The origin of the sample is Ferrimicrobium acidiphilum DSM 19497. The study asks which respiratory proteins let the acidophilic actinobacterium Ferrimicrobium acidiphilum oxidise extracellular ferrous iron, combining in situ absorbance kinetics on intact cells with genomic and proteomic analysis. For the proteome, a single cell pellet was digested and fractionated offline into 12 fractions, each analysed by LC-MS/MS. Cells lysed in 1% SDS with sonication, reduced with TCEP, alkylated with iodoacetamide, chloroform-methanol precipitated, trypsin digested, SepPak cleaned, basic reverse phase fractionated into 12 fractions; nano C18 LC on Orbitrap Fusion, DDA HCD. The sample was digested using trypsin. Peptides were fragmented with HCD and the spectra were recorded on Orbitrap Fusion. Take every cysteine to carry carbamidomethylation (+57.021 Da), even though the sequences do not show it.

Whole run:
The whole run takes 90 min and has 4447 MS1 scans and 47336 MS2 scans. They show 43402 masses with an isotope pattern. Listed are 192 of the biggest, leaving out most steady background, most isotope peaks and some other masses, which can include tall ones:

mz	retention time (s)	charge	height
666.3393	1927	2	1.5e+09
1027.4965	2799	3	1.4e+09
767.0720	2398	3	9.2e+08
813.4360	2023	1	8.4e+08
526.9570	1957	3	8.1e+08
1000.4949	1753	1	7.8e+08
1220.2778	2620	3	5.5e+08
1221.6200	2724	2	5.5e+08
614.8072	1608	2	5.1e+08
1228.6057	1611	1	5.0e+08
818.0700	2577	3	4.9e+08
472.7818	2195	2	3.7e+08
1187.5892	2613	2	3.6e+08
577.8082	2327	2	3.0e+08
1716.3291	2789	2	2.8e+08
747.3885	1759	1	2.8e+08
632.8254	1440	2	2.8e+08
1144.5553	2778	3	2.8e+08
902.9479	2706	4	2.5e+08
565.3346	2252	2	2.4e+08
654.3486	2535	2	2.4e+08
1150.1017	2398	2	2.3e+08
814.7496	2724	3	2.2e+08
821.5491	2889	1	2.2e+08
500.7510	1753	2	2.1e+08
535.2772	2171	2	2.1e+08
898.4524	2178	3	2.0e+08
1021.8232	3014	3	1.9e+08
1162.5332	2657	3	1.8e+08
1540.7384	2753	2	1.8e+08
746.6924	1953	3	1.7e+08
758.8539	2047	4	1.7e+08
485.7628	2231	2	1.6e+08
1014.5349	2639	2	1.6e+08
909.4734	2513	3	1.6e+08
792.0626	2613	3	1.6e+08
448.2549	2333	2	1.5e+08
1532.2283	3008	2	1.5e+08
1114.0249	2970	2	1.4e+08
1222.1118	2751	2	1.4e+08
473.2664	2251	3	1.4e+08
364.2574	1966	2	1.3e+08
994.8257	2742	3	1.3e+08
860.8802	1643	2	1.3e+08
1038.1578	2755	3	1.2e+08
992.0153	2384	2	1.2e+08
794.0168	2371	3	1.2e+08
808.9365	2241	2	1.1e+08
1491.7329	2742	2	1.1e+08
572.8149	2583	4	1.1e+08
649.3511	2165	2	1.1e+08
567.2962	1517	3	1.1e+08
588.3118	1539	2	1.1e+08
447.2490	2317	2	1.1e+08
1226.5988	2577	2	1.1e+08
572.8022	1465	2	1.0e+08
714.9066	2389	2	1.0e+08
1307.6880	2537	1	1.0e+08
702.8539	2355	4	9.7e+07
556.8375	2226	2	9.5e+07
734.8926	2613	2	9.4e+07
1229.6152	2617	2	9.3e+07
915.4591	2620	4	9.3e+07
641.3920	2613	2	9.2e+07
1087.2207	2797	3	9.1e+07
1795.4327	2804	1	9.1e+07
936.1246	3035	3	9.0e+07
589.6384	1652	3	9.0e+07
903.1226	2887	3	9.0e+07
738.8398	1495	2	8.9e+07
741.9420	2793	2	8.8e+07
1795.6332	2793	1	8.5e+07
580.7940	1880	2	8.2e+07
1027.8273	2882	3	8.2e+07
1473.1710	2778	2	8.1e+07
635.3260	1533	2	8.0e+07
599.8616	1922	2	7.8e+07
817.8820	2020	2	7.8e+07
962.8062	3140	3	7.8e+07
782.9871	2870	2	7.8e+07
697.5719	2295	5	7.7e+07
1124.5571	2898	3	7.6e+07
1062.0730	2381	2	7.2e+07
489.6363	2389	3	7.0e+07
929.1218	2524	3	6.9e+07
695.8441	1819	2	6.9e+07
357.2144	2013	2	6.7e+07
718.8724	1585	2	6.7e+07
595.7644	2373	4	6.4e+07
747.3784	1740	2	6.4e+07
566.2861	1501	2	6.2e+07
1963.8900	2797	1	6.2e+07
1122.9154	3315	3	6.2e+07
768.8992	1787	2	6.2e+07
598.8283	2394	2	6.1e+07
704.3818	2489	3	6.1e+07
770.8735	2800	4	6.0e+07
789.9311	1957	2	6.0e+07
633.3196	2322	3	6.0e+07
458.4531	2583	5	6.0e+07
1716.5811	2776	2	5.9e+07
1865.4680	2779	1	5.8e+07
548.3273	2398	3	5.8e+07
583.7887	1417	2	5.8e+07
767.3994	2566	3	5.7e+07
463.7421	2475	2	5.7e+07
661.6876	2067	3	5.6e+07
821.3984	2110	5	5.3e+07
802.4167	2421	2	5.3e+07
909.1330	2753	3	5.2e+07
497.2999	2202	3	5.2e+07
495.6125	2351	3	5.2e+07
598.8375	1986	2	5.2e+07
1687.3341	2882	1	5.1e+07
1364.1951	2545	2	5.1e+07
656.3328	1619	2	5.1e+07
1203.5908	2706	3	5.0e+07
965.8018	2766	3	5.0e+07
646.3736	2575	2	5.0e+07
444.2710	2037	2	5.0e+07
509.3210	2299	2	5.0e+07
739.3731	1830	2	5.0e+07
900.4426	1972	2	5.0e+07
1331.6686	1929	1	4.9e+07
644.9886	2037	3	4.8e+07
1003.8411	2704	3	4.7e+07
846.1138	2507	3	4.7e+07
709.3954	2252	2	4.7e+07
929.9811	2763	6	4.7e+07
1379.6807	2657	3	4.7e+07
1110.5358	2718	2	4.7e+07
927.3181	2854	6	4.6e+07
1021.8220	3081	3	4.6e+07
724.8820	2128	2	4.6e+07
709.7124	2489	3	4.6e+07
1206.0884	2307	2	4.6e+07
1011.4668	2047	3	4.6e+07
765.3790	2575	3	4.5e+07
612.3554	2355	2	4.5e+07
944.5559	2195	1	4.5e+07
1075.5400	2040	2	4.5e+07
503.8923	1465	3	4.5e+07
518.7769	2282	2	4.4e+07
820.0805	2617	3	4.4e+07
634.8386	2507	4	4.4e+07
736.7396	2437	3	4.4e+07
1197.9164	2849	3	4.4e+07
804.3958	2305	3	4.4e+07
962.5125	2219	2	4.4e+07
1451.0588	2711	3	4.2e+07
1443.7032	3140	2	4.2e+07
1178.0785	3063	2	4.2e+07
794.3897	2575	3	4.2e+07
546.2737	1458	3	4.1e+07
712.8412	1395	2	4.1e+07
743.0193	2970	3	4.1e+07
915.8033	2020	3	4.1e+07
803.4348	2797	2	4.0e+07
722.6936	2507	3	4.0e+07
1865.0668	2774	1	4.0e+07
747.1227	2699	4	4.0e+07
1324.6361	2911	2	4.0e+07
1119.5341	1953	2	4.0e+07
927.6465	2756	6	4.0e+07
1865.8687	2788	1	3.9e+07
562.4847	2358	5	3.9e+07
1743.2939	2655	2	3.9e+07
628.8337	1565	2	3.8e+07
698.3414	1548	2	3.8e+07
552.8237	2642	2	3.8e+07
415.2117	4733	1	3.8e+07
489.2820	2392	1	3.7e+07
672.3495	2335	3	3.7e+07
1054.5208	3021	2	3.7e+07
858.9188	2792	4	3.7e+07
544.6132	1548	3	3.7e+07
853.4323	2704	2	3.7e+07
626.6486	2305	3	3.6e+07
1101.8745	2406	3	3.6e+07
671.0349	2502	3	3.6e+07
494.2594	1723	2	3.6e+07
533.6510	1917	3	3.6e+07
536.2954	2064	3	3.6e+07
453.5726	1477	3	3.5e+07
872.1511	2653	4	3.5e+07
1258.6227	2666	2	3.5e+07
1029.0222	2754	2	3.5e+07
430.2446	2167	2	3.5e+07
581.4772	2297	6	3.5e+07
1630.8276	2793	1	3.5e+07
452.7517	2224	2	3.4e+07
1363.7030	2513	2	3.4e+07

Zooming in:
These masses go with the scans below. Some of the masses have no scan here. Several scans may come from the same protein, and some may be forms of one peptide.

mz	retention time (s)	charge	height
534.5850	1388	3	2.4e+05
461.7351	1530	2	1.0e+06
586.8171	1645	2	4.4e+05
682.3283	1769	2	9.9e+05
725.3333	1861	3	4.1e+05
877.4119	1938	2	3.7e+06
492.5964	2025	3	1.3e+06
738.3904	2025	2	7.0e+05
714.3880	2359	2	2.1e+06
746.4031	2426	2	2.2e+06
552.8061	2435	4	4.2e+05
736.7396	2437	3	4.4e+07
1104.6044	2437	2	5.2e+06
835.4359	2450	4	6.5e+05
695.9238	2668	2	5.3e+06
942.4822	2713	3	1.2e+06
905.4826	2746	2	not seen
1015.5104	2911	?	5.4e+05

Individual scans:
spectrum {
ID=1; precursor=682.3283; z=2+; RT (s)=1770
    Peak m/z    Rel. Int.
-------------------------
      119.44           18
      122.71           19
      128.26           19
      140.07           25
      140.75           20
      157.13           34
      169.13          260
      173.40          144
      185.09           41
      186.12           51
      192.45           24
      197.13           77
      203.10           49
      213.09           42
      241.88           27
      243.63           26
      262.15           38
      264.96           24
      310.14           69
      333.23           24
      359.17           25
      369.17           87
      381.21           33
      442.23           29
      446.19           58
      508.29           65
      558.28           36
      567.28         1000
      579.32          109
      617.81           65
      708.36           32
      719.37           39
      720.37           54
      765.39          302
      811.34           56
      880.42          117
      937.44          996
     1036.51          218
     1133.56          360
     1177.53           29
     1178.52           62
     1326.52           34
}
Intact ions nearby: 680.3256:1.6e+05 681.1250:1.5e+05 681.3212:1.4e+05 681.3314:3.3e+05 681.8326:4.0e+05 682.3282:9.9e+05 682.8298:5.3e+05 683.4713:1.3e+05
Peptide candidates:
* ETPVGDGEAFVSR (0.99)
Ions assigned: 169.13 (internal PV-CO), 197.13 (internal PV), 203.10 (a2), 213.09 (b2-H2O), 262.15 (y2), 310.14 (b3-H2O), 369.17 (internal PVGD), 508.29 (y4), 558.28 (y11-H2O²⁺), 567.28 (y11²⁺), 579.32 (y5), 617.81 (y12²⁺), 708.36 (y6), 765.39 (y7), 880.42 (y8), 937.44 (y9), 1036.51 (y10), 1133.56 (y11)

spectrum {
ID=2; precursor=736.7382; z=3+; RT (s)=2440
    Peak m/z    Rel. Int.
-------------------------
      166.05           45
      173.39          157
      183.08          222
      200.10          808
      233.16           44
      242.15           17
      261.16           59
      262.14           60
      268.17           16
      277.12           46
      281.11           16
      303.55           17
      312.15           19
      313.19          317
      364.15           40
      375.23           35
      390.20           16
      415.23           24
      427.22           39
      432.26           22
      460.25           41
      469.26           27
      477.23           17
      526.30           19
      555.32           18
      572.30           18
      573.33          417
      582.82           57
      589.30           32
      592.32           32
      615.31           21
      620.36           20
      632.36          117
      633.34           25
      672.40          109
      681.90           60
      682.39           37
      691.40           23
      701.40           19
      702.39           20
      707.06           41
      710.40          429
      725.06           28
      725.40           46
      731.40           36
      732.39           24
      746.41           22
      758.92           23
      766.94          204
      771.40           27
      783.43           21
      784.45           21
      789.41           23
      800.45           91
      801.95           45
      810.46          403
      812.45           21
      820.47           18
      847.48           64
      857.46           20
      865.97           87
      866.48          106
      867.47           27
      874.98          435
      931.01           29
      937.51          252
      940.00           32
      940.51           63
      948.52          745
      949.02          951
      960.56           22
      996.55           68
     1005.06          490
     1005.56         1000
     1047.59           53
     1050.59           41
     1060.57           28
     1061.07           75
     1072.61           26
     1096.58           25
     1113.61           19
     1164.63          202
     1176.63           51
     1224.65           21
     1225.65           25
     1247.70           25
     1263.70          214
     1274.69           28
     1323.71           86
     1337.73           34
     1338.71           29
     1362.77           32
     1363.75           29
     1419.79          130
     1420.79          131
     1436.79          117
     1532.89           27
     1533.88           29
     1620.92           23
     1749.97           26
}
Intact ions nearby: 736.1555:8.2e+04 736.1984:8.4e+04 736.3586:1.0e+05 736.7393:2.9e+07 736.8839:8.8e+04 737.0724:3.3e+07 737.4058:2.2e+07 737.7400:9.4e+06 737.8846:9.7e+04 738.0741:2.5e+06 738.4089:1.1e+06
Peptide candidates:
* AQLFESLGVVNIHQVPTLDK (0.99)
Ions assigned: 183.08 (b2-NH3), 200.10 (b2), 233.16 (internal LF-CO), 242.15 (internal QL), 261.16 (internal LF), 262.14 (y2), 277.12 (internal FE), 313.19 (b3), 364.15 (internal FES), 375.23 (y3), 390.20 (internal LFE), 427.22 (internal PTLD), 432.26 (a4), 460.25 (b4), 469.26 (y8²⁺), 477.23 (internal LFES), 555.32 (y5-H2O), 573.33 (y5), 582.82 (y10²⁺), 589.30 (b5), 632.36 (y11²⁺), 672.40 (y6), 681.90 (y12²⁺), 701.40 (y13-H2O²⁺), 710.40 (y13²⁺), 766.94 (y14²⁺), 783.43 (y7-NH3), 789.41 (b7), 800.45 (y7), 801.95 (y15-NH3²⁺), 810.46 (y15²⁺), 865.97 (y16-H2O²⁺), 866.48 (y16-H2O²⁺ isotope), 874.98 (y16²⁺), 937.51 (y8), 940.00 (y17-NH3²⁺), 940.51 (y17-NH3²⁺ isotope), 948.52 (y17²⁺), 949.02 (y17²⁺ isotope), 1005.06 (y18²⁺), 1005.56 (y18²⁺ isotope), 1050.59 (y9), 1060.57 (y19-NH3²⁺), 1164.63 (y10), 1263.70 (y11), 1362.77 (y12), 1419.79 (y13), 1420.79 (y13 isotope), 1532.89 (y14)

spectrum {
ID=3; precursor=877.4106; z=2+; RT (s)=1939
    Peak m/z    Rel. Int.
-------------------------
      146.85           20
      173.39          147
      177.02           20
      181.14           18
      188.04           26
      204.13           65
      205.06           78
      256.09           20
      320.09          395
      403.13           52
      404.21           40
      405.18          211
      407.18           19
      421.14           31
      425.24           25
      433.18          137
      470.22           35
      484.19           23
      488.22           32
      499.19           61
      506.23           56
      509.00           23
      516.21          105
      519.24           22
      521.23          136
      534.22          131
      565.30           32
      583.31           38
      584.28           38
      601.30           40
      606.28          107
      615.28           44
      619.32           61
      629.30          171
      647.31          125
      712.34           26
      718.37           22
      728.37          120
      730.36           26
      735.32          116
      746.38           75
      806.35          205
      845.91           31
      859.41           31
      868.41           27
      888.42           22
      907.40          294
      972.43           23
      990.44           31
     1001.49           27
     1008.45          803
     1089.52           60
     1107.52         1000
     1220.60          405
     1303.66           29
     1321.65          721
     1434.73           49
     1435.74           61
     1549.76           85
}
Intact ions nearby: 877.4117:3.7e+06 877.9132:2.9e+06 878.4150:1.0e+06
Peptide candidates:
* GM[Oxidation]DITIVTTAESDAQ[Deamidated]GK (0.98)
Ions assigned: 204.13 (y2), 205.06 (b2), 320.09 (b3), 404.21 (y4), 405.18 (a4), 433.18 (b4), 470.22 (b5-CH4SO), 506.23 (a5), 516.21 (b5-H2O), 519.24 (y5), 534.22 (b5), 583.31 (b6-CH4SO), 606.28 (y6), 619.32 (a6), 629.30 (b6-H2O), 647.31 (b6), 728.37 (b7-H2O), 735.32 (y7), 746.38 (b7), 806.35 (y8), 868.41 (p-H2O²⁺), 907.40 (y9), 990.44 (y10-H2O), 1001.49 (b10-H2O), 1008.45 (y10), 1089.52 (y11-H2O), 1107.52 (y11), 1220.60 (y12), 1303.66 (y13-H2O), 1321.65 (y13), 1434.73 (y14), 1435.74 (y14 isotope), 1549.76 (y15)

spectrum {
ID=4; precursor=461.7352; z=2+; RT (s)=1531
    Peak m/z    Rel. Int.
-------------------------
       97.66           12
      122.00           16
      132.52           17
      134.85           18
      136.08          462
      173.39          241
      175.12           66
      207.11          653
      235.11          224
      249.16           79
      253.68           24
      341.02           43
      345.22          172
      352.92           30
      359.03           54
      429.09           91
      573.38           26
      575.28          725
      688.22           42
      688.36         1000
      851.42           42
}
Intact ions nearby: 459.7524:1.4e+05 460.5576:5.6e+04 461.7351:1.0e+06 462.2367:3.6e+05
Peptide candidates:
* AYIDDVAR (0.99)
Ions assigned: 136.08 (imm Y), 175.12 (y1), 207.11 (a2), 235.11 (b2), 345.22 (y3), 575.28 (y5), 688.36 (y6), 851.42 (y7)

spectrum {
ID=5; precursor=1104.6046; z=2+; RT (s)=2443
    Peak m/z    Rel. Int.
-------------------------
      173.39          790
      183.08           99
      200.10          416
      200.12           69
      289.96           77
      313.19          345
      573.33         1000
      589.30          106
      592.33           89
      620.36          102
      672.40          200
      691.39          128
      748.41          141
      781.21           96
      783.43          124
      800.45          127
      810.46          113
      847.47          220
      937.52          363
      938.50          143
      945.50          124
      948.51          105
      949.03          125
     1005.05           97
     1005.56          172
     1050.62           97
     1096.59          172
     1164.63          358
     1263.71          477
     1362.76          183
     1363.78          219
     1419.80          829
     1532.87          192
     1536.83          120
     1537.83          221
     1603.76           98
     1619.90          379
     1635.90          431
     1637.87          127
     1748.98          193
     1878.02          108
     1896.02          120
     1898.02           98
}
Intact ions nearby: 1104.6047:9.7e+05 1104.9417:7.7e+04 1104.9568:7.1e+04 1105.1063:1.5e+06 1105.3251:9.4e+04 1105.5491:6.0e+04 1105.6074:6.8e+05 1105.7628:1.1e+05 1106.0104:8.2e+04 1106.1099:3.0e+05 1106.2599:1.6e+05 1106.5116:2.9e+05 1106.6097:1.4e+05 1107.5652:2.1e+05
Same neutral mass as scan 2, at another charge and at about the same time. The peaks in common include scan 2's y10, y11, y12, y13, y14, y15²⁺, y17²⁺ and y18²⁺.
Peptide candidates:
* AQLFESLGVVNIHQVPTLDK (0.99)
Ions assigned: 183.08 (b2-NH3), 200.10 (b2), 313.19 (b3), 573.33 (y5), 589.30 (b5), 672.40 (y6), 783.43 (y7-NH3), 800.45 (y7), 810.46 (y15²⁺), 937.52 (y8), 945.50 (b9), 948.51 (y17²⁺), 1005.05 (y18²⁺), 1164.63 (y10), 1263.71 (y11), 1362.76 (y12), 1419.80 (y13), 1532.87 (y14), 1536.83 (b14), 1537.83 (b14 isotope), 1619.90 (y15), 1635.90 (b15), 1748.98 (y16), 1878.02 (y17-H2O), 1896.02 (y17)

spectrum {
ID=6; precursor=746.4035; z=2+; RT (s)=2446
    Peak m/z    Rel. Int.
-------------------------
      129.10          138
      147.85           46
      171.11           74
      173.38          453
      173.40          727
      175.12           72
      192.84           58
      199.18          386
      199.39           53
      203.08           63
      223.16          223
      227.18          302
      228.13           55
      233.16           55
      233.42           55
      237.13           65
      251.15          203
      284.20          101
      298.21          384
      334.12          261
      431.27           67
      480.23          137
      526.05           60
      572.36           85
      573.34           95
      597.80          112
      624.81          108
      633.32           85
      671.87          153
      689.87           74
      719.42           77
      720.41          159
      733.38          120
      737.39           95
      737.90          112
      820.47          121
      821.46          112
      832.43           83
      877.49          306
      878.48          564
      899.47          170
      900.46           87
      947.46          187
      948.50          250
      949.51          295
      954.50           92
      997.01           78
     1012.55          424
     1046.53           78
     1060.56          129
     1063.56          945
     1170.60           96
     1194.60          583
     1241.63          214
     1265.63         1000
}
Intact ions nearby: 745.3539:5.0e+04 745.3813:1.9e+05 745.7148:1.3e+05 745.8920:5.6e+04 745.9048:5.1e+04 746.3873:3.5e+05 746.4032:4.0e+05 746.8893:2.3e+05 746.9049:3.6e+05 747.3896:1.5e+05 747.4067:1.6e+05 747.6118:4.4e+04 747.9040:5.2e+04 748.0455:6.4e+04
Peptide candidates:
* IIAMNAGTFGN[Deamidated]IIR (0.90)
Ions assigned: 175.12 (y1), 199.18 (a2), 203.08 (internal AM), 227.18 (b2), 298.21 (b3), 573.34 (y5), 597.80 (y11²⁺), 624.81 (y12-NH3²⁺), 633.32 (y12²⁺), 689.87 (y13²⁺), 720.41 (y6), 737.90 (p-NH3²⁺), 821.46 (y7), 878.48 (y8), 949.51 (y9), 1046.53 (y10-NH3), 1063.56 (y10), 1194.60 (y11), 1265.63 (y12)

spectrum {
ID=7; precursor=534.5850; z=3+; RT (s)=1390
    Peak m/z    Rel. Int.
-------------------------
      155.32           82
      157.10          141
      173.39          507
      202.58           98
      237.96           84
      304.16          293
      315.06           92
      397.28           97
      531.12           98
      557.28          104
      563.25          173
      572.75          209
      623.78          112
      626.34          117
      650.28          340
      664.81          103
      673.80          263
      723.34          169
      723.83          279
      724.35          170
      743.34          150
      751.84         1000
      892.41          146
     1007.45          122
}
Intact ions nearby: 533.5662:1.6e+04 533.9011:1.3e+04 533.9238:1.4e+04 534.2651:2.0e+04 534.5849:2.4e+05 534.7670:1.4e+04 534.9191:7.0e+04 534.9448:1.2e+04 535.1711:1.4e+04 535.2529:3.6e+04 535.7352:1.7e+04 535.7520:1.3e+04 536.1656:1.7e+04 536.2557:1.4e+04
Peptide candidates:
* VGVTTHDLESGSDER (0.99)
Ions assigned: 157.10 (b2), 304.16 (y2), 563.25 (y5), 572.75 (y10²⁺), 650.28 (y6), 673.80 (y12²⁺), 723.34 (y13²⁺), 743.34 (y14-NH3²⁺), 751.84 (y14²⁺), 892.41 (y8), 1007.45 (y9)

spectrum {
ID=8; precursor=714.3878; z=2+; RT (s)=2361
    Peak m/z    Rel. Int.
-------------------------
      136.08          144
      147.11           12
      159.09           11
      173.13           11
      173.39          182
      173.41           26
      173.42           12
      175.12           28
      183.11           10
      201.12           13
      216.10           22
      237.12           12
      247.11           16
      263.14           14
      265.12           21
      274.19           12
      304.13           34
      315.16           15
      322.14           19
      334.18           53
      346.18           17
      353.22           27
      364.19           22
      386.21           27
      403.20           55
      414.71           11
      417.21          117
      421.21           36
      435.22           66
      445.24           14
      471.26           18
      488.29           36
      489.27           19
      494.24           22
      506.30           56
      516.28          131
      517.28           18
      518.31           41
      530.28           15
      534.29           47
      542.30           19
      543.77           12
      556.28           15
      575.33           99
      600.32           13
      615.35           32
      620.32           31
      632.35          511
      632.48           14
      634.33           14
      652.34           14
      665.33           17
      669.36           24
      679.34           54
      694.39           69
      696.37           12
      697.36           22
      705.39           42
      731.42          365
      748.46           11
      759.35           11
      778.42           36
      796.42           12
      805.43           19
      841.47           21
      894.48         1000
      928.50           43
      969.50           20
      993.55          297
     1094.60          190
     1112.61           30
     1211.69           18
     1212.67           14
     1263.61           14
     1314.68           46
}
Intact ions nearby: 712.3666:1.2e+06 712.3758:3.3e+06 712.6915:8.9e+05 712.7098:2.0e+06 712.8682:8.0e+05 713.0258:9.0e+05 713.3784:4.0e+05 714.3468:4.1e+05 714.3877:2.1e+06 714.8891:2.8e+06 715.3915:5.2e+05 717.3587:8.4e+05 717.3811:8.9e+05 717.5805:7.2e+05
Peptide candidates:
* LGYTVYVGGPFVR (0.99)
Ions assigned: 136.08 (imm Y), 173.13 (internal TV-CO), 175.12 (y1), 183.11 (internal TV-H2O), 201.12 (internal TV), 237.12 (internal YT-CO), 247.11 (internal YT-H2O), 263.14 (internal VY), 265.12 (internal YT), 274.19 (y2), 304.13 (internal GYT-H2O), 322.14 (internal GYT), 334.18 (b3), 346.18 (internal YTV-H2O), 364.19 (internal YTV), 417.21 (b4-H2O), 421.21 (internal GYTV), 435.22 (b4), 506.30 (a5), 516.28 (b5-H2O), 518.31 (y4), 534.29 (b5), 575.33 (y5), 620.32 (y11-H2O²⁺), 632.35 (y6), 669.36 (a6), 679.34 (b6-H2O), 697.36 (b6), 705.39 (p-H2O²⁺), 731.42 (y7), 796.42 (b7), 894.48 (y8), 993.55 (y9), 1094.60 (y10), 1314.68 (y12)
Probably co-isolated: SQVAISWLGVGPGR, charge 2, m/z 713.89; its peaks: 216.10 (b2), 315.16 (b3), 542.30 (y6), 841.47 (y8), 928.50 (y9), 1112.61 (y11), 1211.69 (y12)

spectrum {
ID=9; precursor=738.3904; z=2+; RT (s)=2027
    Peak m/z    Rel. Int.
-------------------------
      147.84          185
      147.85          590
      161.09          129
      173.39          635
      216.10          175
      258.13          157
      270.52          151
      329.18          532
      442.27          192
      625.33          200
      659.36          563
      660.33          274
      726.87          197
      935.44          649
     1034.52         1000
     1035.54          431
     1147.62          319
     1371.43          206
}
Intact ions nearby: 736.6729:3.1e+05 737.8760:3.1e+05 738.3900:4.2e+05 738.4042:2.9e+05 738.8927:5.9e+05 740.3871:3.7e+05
Peptide candidates:
* TNLIVFQGSFHGR (0.90)
Ions assigned: 216.10 (b2), 329.18 (b3), 442.27 (b4), 660.33 (y6), 935.44 (y8), 1034.52 (y9), 1147.62 (y10)

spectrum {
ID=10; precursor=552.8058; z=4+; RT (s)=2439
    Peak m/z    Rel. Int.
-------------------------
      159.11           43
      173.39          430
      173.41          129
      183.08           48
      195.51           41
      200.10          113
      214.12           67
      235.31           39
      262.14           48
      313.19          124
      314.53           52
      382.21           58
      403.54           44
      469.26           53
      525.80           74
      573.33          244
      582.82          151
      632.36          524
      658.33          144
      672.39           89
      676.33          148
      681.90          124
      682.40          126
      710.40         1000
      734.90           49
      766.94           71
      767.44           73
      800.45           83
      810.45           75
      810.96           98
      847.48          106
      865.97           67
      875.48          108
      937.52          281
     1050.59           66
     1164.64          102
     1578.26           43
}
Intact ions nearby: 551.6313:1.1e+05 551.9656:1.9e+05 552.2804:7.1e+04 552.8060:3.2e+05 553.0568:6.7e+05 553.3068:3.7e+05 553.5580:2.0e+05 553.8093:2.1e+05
Same neutral mass as scan 5, in a different charge state and at about the same time. Shared peaks include that scan's b2, b3, y5, y6, y7, y8, y10 and y15²⁺.
Peptide candidates:
* AQLFESLGVVNIHQVPTLDK (0.99)
Ions assigned: 183.08 (b2-NH3), 200.10 (b2), 214.12 (internal VN), 262.14 (y2), 313.19 (b3), 469.26 (y8²⁺), 525.80 (y9²⁺), 573.33 (y5), 582.82 (y10²⁺), 632.36 (y11²⁺), 658.33 (b6-H2O), 672.39 (y6), 676.33 (b6), 681.90 (y12²⁺), 682.40 (y12²⁺ isotope), 710.40 (y13²⁺), 766.94 (y14²⁺), 767.44 (y14²⁺ isotope), 800.45 (y7), 810.45 (y15²⁺), 865.97 (y16-H2O²⁺), 937.52 (y8), 1050.59 (y9), 1164.64 (y10)

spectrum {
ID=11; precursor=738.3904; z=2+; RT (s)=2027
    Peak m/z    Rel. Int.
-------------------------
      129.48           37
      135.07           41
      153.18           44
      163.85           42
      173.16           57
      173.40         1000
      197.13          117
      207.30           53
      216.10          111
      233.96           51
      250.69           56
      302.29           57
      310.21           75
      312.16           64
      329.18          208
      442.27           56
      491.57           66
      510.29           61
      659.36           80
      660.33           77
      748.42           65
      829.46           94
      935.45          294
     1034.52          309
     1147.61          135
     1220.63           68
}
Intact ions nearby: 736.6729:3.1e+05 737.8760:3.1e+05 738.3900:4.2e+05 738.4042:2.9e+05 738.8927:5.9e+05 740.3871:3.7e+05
Same precursor as scan 9 and at about the same time. Shared peaks include scan 9's b2, b3, b4, y6, y8, y9 and y10.
Peptide candidates:
* TNLIVFQGSFHGR (0.90)
Ions assigned: 216.10 (b2), 312.16 (b3-NH3), 329.18 (b3), 442.27 (b4), 660.33 (y6), 935.45 (y8), 1034.52 (y9), 1147.61 (y10)

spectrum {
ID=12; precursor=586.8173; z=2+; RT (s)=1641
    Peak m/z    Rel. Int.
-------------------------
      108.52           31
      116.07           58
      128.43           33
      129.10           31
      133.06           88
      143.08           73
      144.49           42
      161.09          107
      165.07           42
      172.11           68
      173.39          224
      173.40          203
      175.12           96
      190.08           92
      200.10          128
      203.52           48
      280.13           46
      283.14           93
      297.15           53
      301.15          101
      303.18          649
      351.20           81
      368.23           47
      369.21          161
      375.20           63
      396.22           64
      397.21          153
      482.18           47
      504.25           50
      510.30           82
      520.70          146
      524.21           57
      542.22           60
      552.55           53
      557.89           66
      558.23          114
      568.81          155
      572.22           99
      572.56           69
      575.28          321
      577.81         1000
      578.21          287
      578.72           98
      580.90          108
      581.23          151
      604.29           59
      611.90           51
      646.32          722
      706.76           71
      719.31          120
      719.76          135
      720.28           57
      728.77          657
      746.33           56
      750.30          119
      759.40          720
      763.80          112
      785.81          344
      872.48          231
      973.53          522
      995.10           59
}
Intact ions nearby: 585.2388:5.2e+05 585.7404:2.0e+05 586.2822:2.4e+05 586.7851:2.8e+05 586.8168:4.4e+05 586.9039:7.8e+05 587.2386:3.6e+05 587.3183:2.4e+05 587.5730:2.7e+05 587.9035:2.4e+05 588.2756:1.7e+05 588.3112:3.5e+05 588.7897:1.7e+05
Peptide candidates:
* QATILAAEAER (0.99)
Ions assigned: 143.08 (internal AA), 172.11 (a2), 175.12 (y1), 200.10 (b2), 283.14 (b3-H2O), 301.15 (b3), 375.20 (y3), 396.22 (b4-H2O), 397.21 (b4-NH3), 504.25 (y4), 510.30 (b5-NH3), 575.28 (y5), 577.81 (p-H2O²⁺), 646.32 (y6), 759.40 (y7), 872.48 (y8), 973.53 (y9)

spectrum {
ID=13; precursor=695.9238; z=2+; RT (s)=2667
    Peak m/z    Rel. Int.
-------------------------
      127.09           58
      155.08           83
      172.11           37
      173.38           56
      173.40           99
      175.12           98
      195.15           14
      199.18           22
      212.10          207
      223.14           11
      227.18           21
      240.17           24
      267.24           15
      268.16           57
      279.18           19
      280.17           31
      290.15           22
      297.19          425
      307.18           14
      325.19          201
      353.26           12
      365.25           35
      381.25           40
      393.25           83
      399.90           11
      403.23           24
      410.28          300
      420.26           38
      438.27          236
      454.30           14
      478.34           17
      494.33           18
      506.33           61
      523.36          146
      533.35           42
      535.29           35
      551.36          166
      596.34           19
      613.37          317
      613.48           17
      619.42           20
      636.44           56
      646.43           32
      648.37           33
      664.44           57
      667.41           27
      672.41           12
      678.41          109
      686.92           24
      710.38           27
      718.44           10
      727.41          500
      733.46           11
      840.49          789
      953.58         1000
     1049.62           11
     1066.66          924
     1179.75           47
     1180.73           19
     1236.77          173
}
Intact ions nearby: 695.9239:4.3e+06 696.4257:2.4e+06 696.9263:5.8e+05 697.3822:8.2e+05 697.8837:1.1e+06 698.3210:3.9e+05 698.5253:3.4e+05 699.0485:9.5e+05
Peptide candidates:
* GPGLLLINPIIDR (0.99)
Ions assigned: 127.09 (a2), 155.08 (b2), 175.12 (y1), 199.18 (internal LL-CO), 212.10 (b3), 227.18 (internal LL), 268.16 (internal PGL), 290.15 (y2), 297.19 (a4), 307.18 (b4-H2O), 325.19 (b4), 381.25 (internal PGLL), 403.23 (y3), 410.28 (a5), 420.26 (b5-H2O), 438.27 (b5), 494.33 (internal PGLLL), 523.36 (a6), 533.35 (b6-H2O), 551.36 (b6), 596.34 (y5-NH3), 613.37 (y5), 636.44 (a7), 646.43 (b7-H2O), 664.44 (b7), 667.41 (y12²⁺), 686.92 (p-H2O²⁺), 710.38 (y6-NH3), 727.41 (y6), 840.49 (y7), 953.58 (y8), 1066.66 (y9), 1179.75 (y10), 1236.77 (y11)

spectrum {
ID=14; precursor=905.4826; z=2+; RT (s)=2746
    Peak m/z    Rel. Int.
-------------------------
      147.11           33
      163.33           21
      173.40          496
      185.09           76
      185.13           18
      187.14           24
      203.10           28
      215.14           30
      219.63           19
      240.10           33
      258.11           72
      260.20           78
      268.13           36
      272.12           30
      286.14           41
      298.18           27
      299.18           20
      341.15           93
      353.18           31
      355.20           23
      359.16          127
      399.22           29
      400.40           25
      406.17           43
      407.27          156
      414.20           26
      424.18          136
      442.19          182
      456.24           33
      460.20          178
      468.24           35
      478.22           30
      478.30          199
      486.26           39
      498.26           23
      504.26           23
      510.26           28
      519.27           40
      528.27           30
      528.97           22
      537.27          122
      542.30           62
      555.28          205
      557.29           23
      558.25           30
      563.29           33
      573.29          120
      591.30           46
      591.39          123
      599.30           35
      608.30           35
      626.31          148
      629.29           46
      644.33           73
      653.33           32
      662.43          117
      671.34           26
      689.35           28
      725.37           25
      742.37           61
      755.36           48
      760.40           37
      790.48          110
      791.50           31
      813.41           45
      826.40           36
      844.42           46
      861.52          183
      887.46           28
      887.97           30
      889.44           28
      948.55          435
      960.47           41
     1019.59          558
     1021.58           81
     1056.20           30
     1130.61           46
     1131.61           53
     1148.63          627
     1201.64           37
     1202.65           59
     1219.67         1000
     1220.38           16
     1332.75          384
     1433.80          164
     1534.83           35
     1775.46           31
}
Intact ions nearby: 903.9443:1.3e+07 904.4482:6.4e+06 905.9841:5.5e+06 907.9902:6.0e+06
Peptide candidates:
* SSTTTLAEASAQALAFLK (0.99)
Ions assigned: 147.11 (y1), 185.09 (internal TT-H2O), 185.13 (internal LA), 187.14 (internal TL-CO), 203.10 (internal TT), 215.14 (internal TL), 258.11 (b3-H2O), 260.20 (y2), 272.12 (internal AEA), 359.16 (b4-H2O), 407.27 (y3), 460.20 (b5-H2O), 478.30 (y4), 573.29 (b6-H2O), 591.30 (b6), 591.39 (y5), 644.33 (b7-H2O), 662.43 (y6), 790.48 (y7), 861.52 (y8), 948.55 (y9), 1019.59 (y10), 1130.61 (y11-H2O), 1131.61 (y11-NH3), 1148.63 (y11), 1202.65 (y12-NH3), 1219.67 (y12), 1332.75 (y13), 1433.80 (y14)

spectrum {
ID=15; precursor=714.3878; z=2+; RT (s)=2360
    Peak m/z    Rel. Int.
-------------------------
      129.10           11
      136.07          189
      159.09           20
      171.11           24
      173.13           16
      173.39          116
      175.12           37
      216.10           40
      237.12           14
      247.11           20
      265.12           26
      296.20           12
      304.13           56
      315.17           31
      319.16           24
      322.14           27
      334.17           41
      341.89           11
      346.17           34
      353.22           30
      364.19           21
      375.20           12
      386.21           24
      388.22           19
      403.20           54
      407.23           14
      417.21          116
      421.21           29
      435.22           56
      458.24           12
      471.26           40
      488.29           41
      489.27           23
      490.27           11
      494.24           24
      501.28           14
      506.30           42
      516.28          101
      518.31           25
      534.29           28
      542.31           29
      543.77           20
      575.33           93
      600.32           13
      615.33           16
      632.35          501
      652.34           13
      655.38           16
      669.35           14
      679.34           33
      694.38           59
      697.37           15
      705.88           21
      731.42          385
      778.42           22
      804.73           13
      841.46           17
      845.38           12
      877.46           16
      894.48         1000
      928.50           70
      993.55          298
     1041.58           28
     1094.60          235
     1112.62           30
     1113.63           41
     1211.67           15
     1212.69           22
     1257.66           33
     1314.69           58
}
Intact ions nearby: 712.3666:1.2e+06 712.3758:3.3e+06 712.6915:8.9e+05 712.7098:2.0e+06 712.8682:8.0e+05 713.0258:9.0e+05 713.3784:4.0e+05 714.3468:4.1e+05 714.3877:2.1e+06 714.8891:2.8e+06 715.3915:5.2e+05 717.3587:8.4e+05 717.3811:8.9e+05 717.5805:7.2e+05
The same precursor as scan 8 and at about the same time. The peaks in common include that scan's y4, y5, y6, y7, y8, y9, y10 and y12.
Peptide candidates:
* LGYTVYVGGPFVR (0.99)
Ions assigned: 136.07 (imm Y), 171.11 (b2), 175.12 (y1), 237.12 (internal YT-CO), 247.11 (internal YT-H2O), 265.12 (internal YT), 304.13 (internal GYT-H2O), 322.14 (internal GYT), 334.17 (b3), 346.17 (internal YTV-H2O), 364.19 (internal YTV), 407.23 (a4), 417.21 (b4-H2O), 421.21 (internal GYTV), 435.22 (b4), 501.28 (y4-NH3), 506.30 (a5), 516.28 (b5-H2O), 518.31 (y4), 534.29 (b5), 575.33 (y5), 632.35 (y6), 679.34 (b6-H2O), 731.42 (y7), 778.42 (b7-H2O), 877.46 (y8-NH3), 894.48 (y8), 993.55 (y9), 1094.60 (y10), 1257.66 (y11), 1314.69 (y12)
Probably co-isolated: SQVAISWLGVGPGR, charge 2, m/z 713.89; its peaks: 216.10 (b2), 315.17 (b3), 542.31 (y6), 928.50 (y9), 1041.58 (y10), 1112.62 (y11)

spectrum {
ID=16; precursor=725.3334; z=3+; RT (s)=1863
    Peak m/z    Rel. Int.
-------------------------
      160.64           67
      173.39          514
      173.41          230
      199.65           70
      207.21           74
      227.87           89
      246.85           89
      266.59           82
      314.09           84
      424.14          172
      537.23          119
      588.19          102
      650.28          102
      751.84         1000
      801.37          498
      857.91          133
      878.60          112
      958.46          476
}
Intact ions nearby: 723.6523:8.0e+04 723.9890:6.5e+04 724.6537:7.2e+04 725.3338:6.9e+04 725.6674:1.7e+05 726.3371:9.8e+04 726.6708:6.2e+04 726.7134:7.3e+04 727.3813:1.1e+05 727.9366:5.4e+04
Peptide candidates:
* EEGGSLVGVTTHDLESGSDER (0.90)
Ions assigned: 650.28 (y6), 751.84 (y14²⁺), 801.37 (y15²⁺), 857.91 (y16²⁺), 958.46 (y19²⁺)

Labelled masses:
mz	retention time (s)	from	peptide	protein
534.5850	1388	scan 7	VGVTTHDLESGSDER	trxB
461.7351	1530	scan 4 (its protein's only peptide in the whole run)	AYIDDVAR	ATP-binding protein (A0A0D8FSE7) (rests on one peptide)
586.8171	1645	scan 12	QATILAAEAER	hflC
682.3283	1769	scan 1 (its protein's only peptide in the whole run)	ETPVGDGEAFVSR	pnbA (rests on one peptide)
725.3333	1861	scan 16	EEGGSLVGVTTHDLESGSDER	trxB
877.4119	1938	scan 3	GM[Oxidation]DITIVTTAESDAQ[Deamidated]GK	rplE
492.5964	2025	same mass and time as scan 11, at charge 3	TNLIVFQGSFHGR	davT1
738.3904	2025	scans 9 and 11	TNLIVFQGSFHGR	davT1
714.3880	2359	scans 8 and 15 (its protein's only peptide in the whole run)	LGYTVYVGGPFVR	Uncharacterized protein (A0A0D8FV17) (rests on one peptide)
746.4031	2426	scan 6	IIAMNAGTFGN[Deamidated]IIR	davT1
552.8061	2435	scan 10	AQLFESLGVVNIHQVPTLDK	rplE
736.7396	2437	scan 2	AQLFESLGVVNIHQVPTLDK	rplE
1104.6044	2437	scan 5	AQLFESLGVVNIHQVPTLDK	rplE
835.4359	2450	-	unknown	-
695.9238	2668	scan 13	GPGLLLINPIIDR	hflC
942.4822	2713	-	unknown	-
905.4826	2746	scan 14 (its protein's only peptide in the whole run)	SSTTTLAEASAQALAFLK	orn (rests on one peptide)
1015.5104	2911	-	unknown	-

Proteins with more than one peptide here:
- Scans 2, 3, 5 and 10: 2 peptides of Large ribosomal subunit protein uL5 (rplE, A0A0D8FXN9). These scans cover residues 21-40 and 158-174 of its 189 residues.
- Scans 6, 9 and 11: 2 peptides of (S)-3-amino-2-methylpropionate transaminase (davT1, A0A0D8FYL7). These scans cover residues 117-129 and 378-391 of its 418 residues.
- Scans 7 and 16: 2 peptides of Thioredoxin reductase (trxB, A0A0D8FW26). These scans cover residues 219-239 of its 321 residues.
- Scans 12 and 13: 2 peptides of Modulator of FtsH protease HflC (hflC, A0A0D8FW60). These scans cover residues 45-57 and 218-228 of its 326 residues.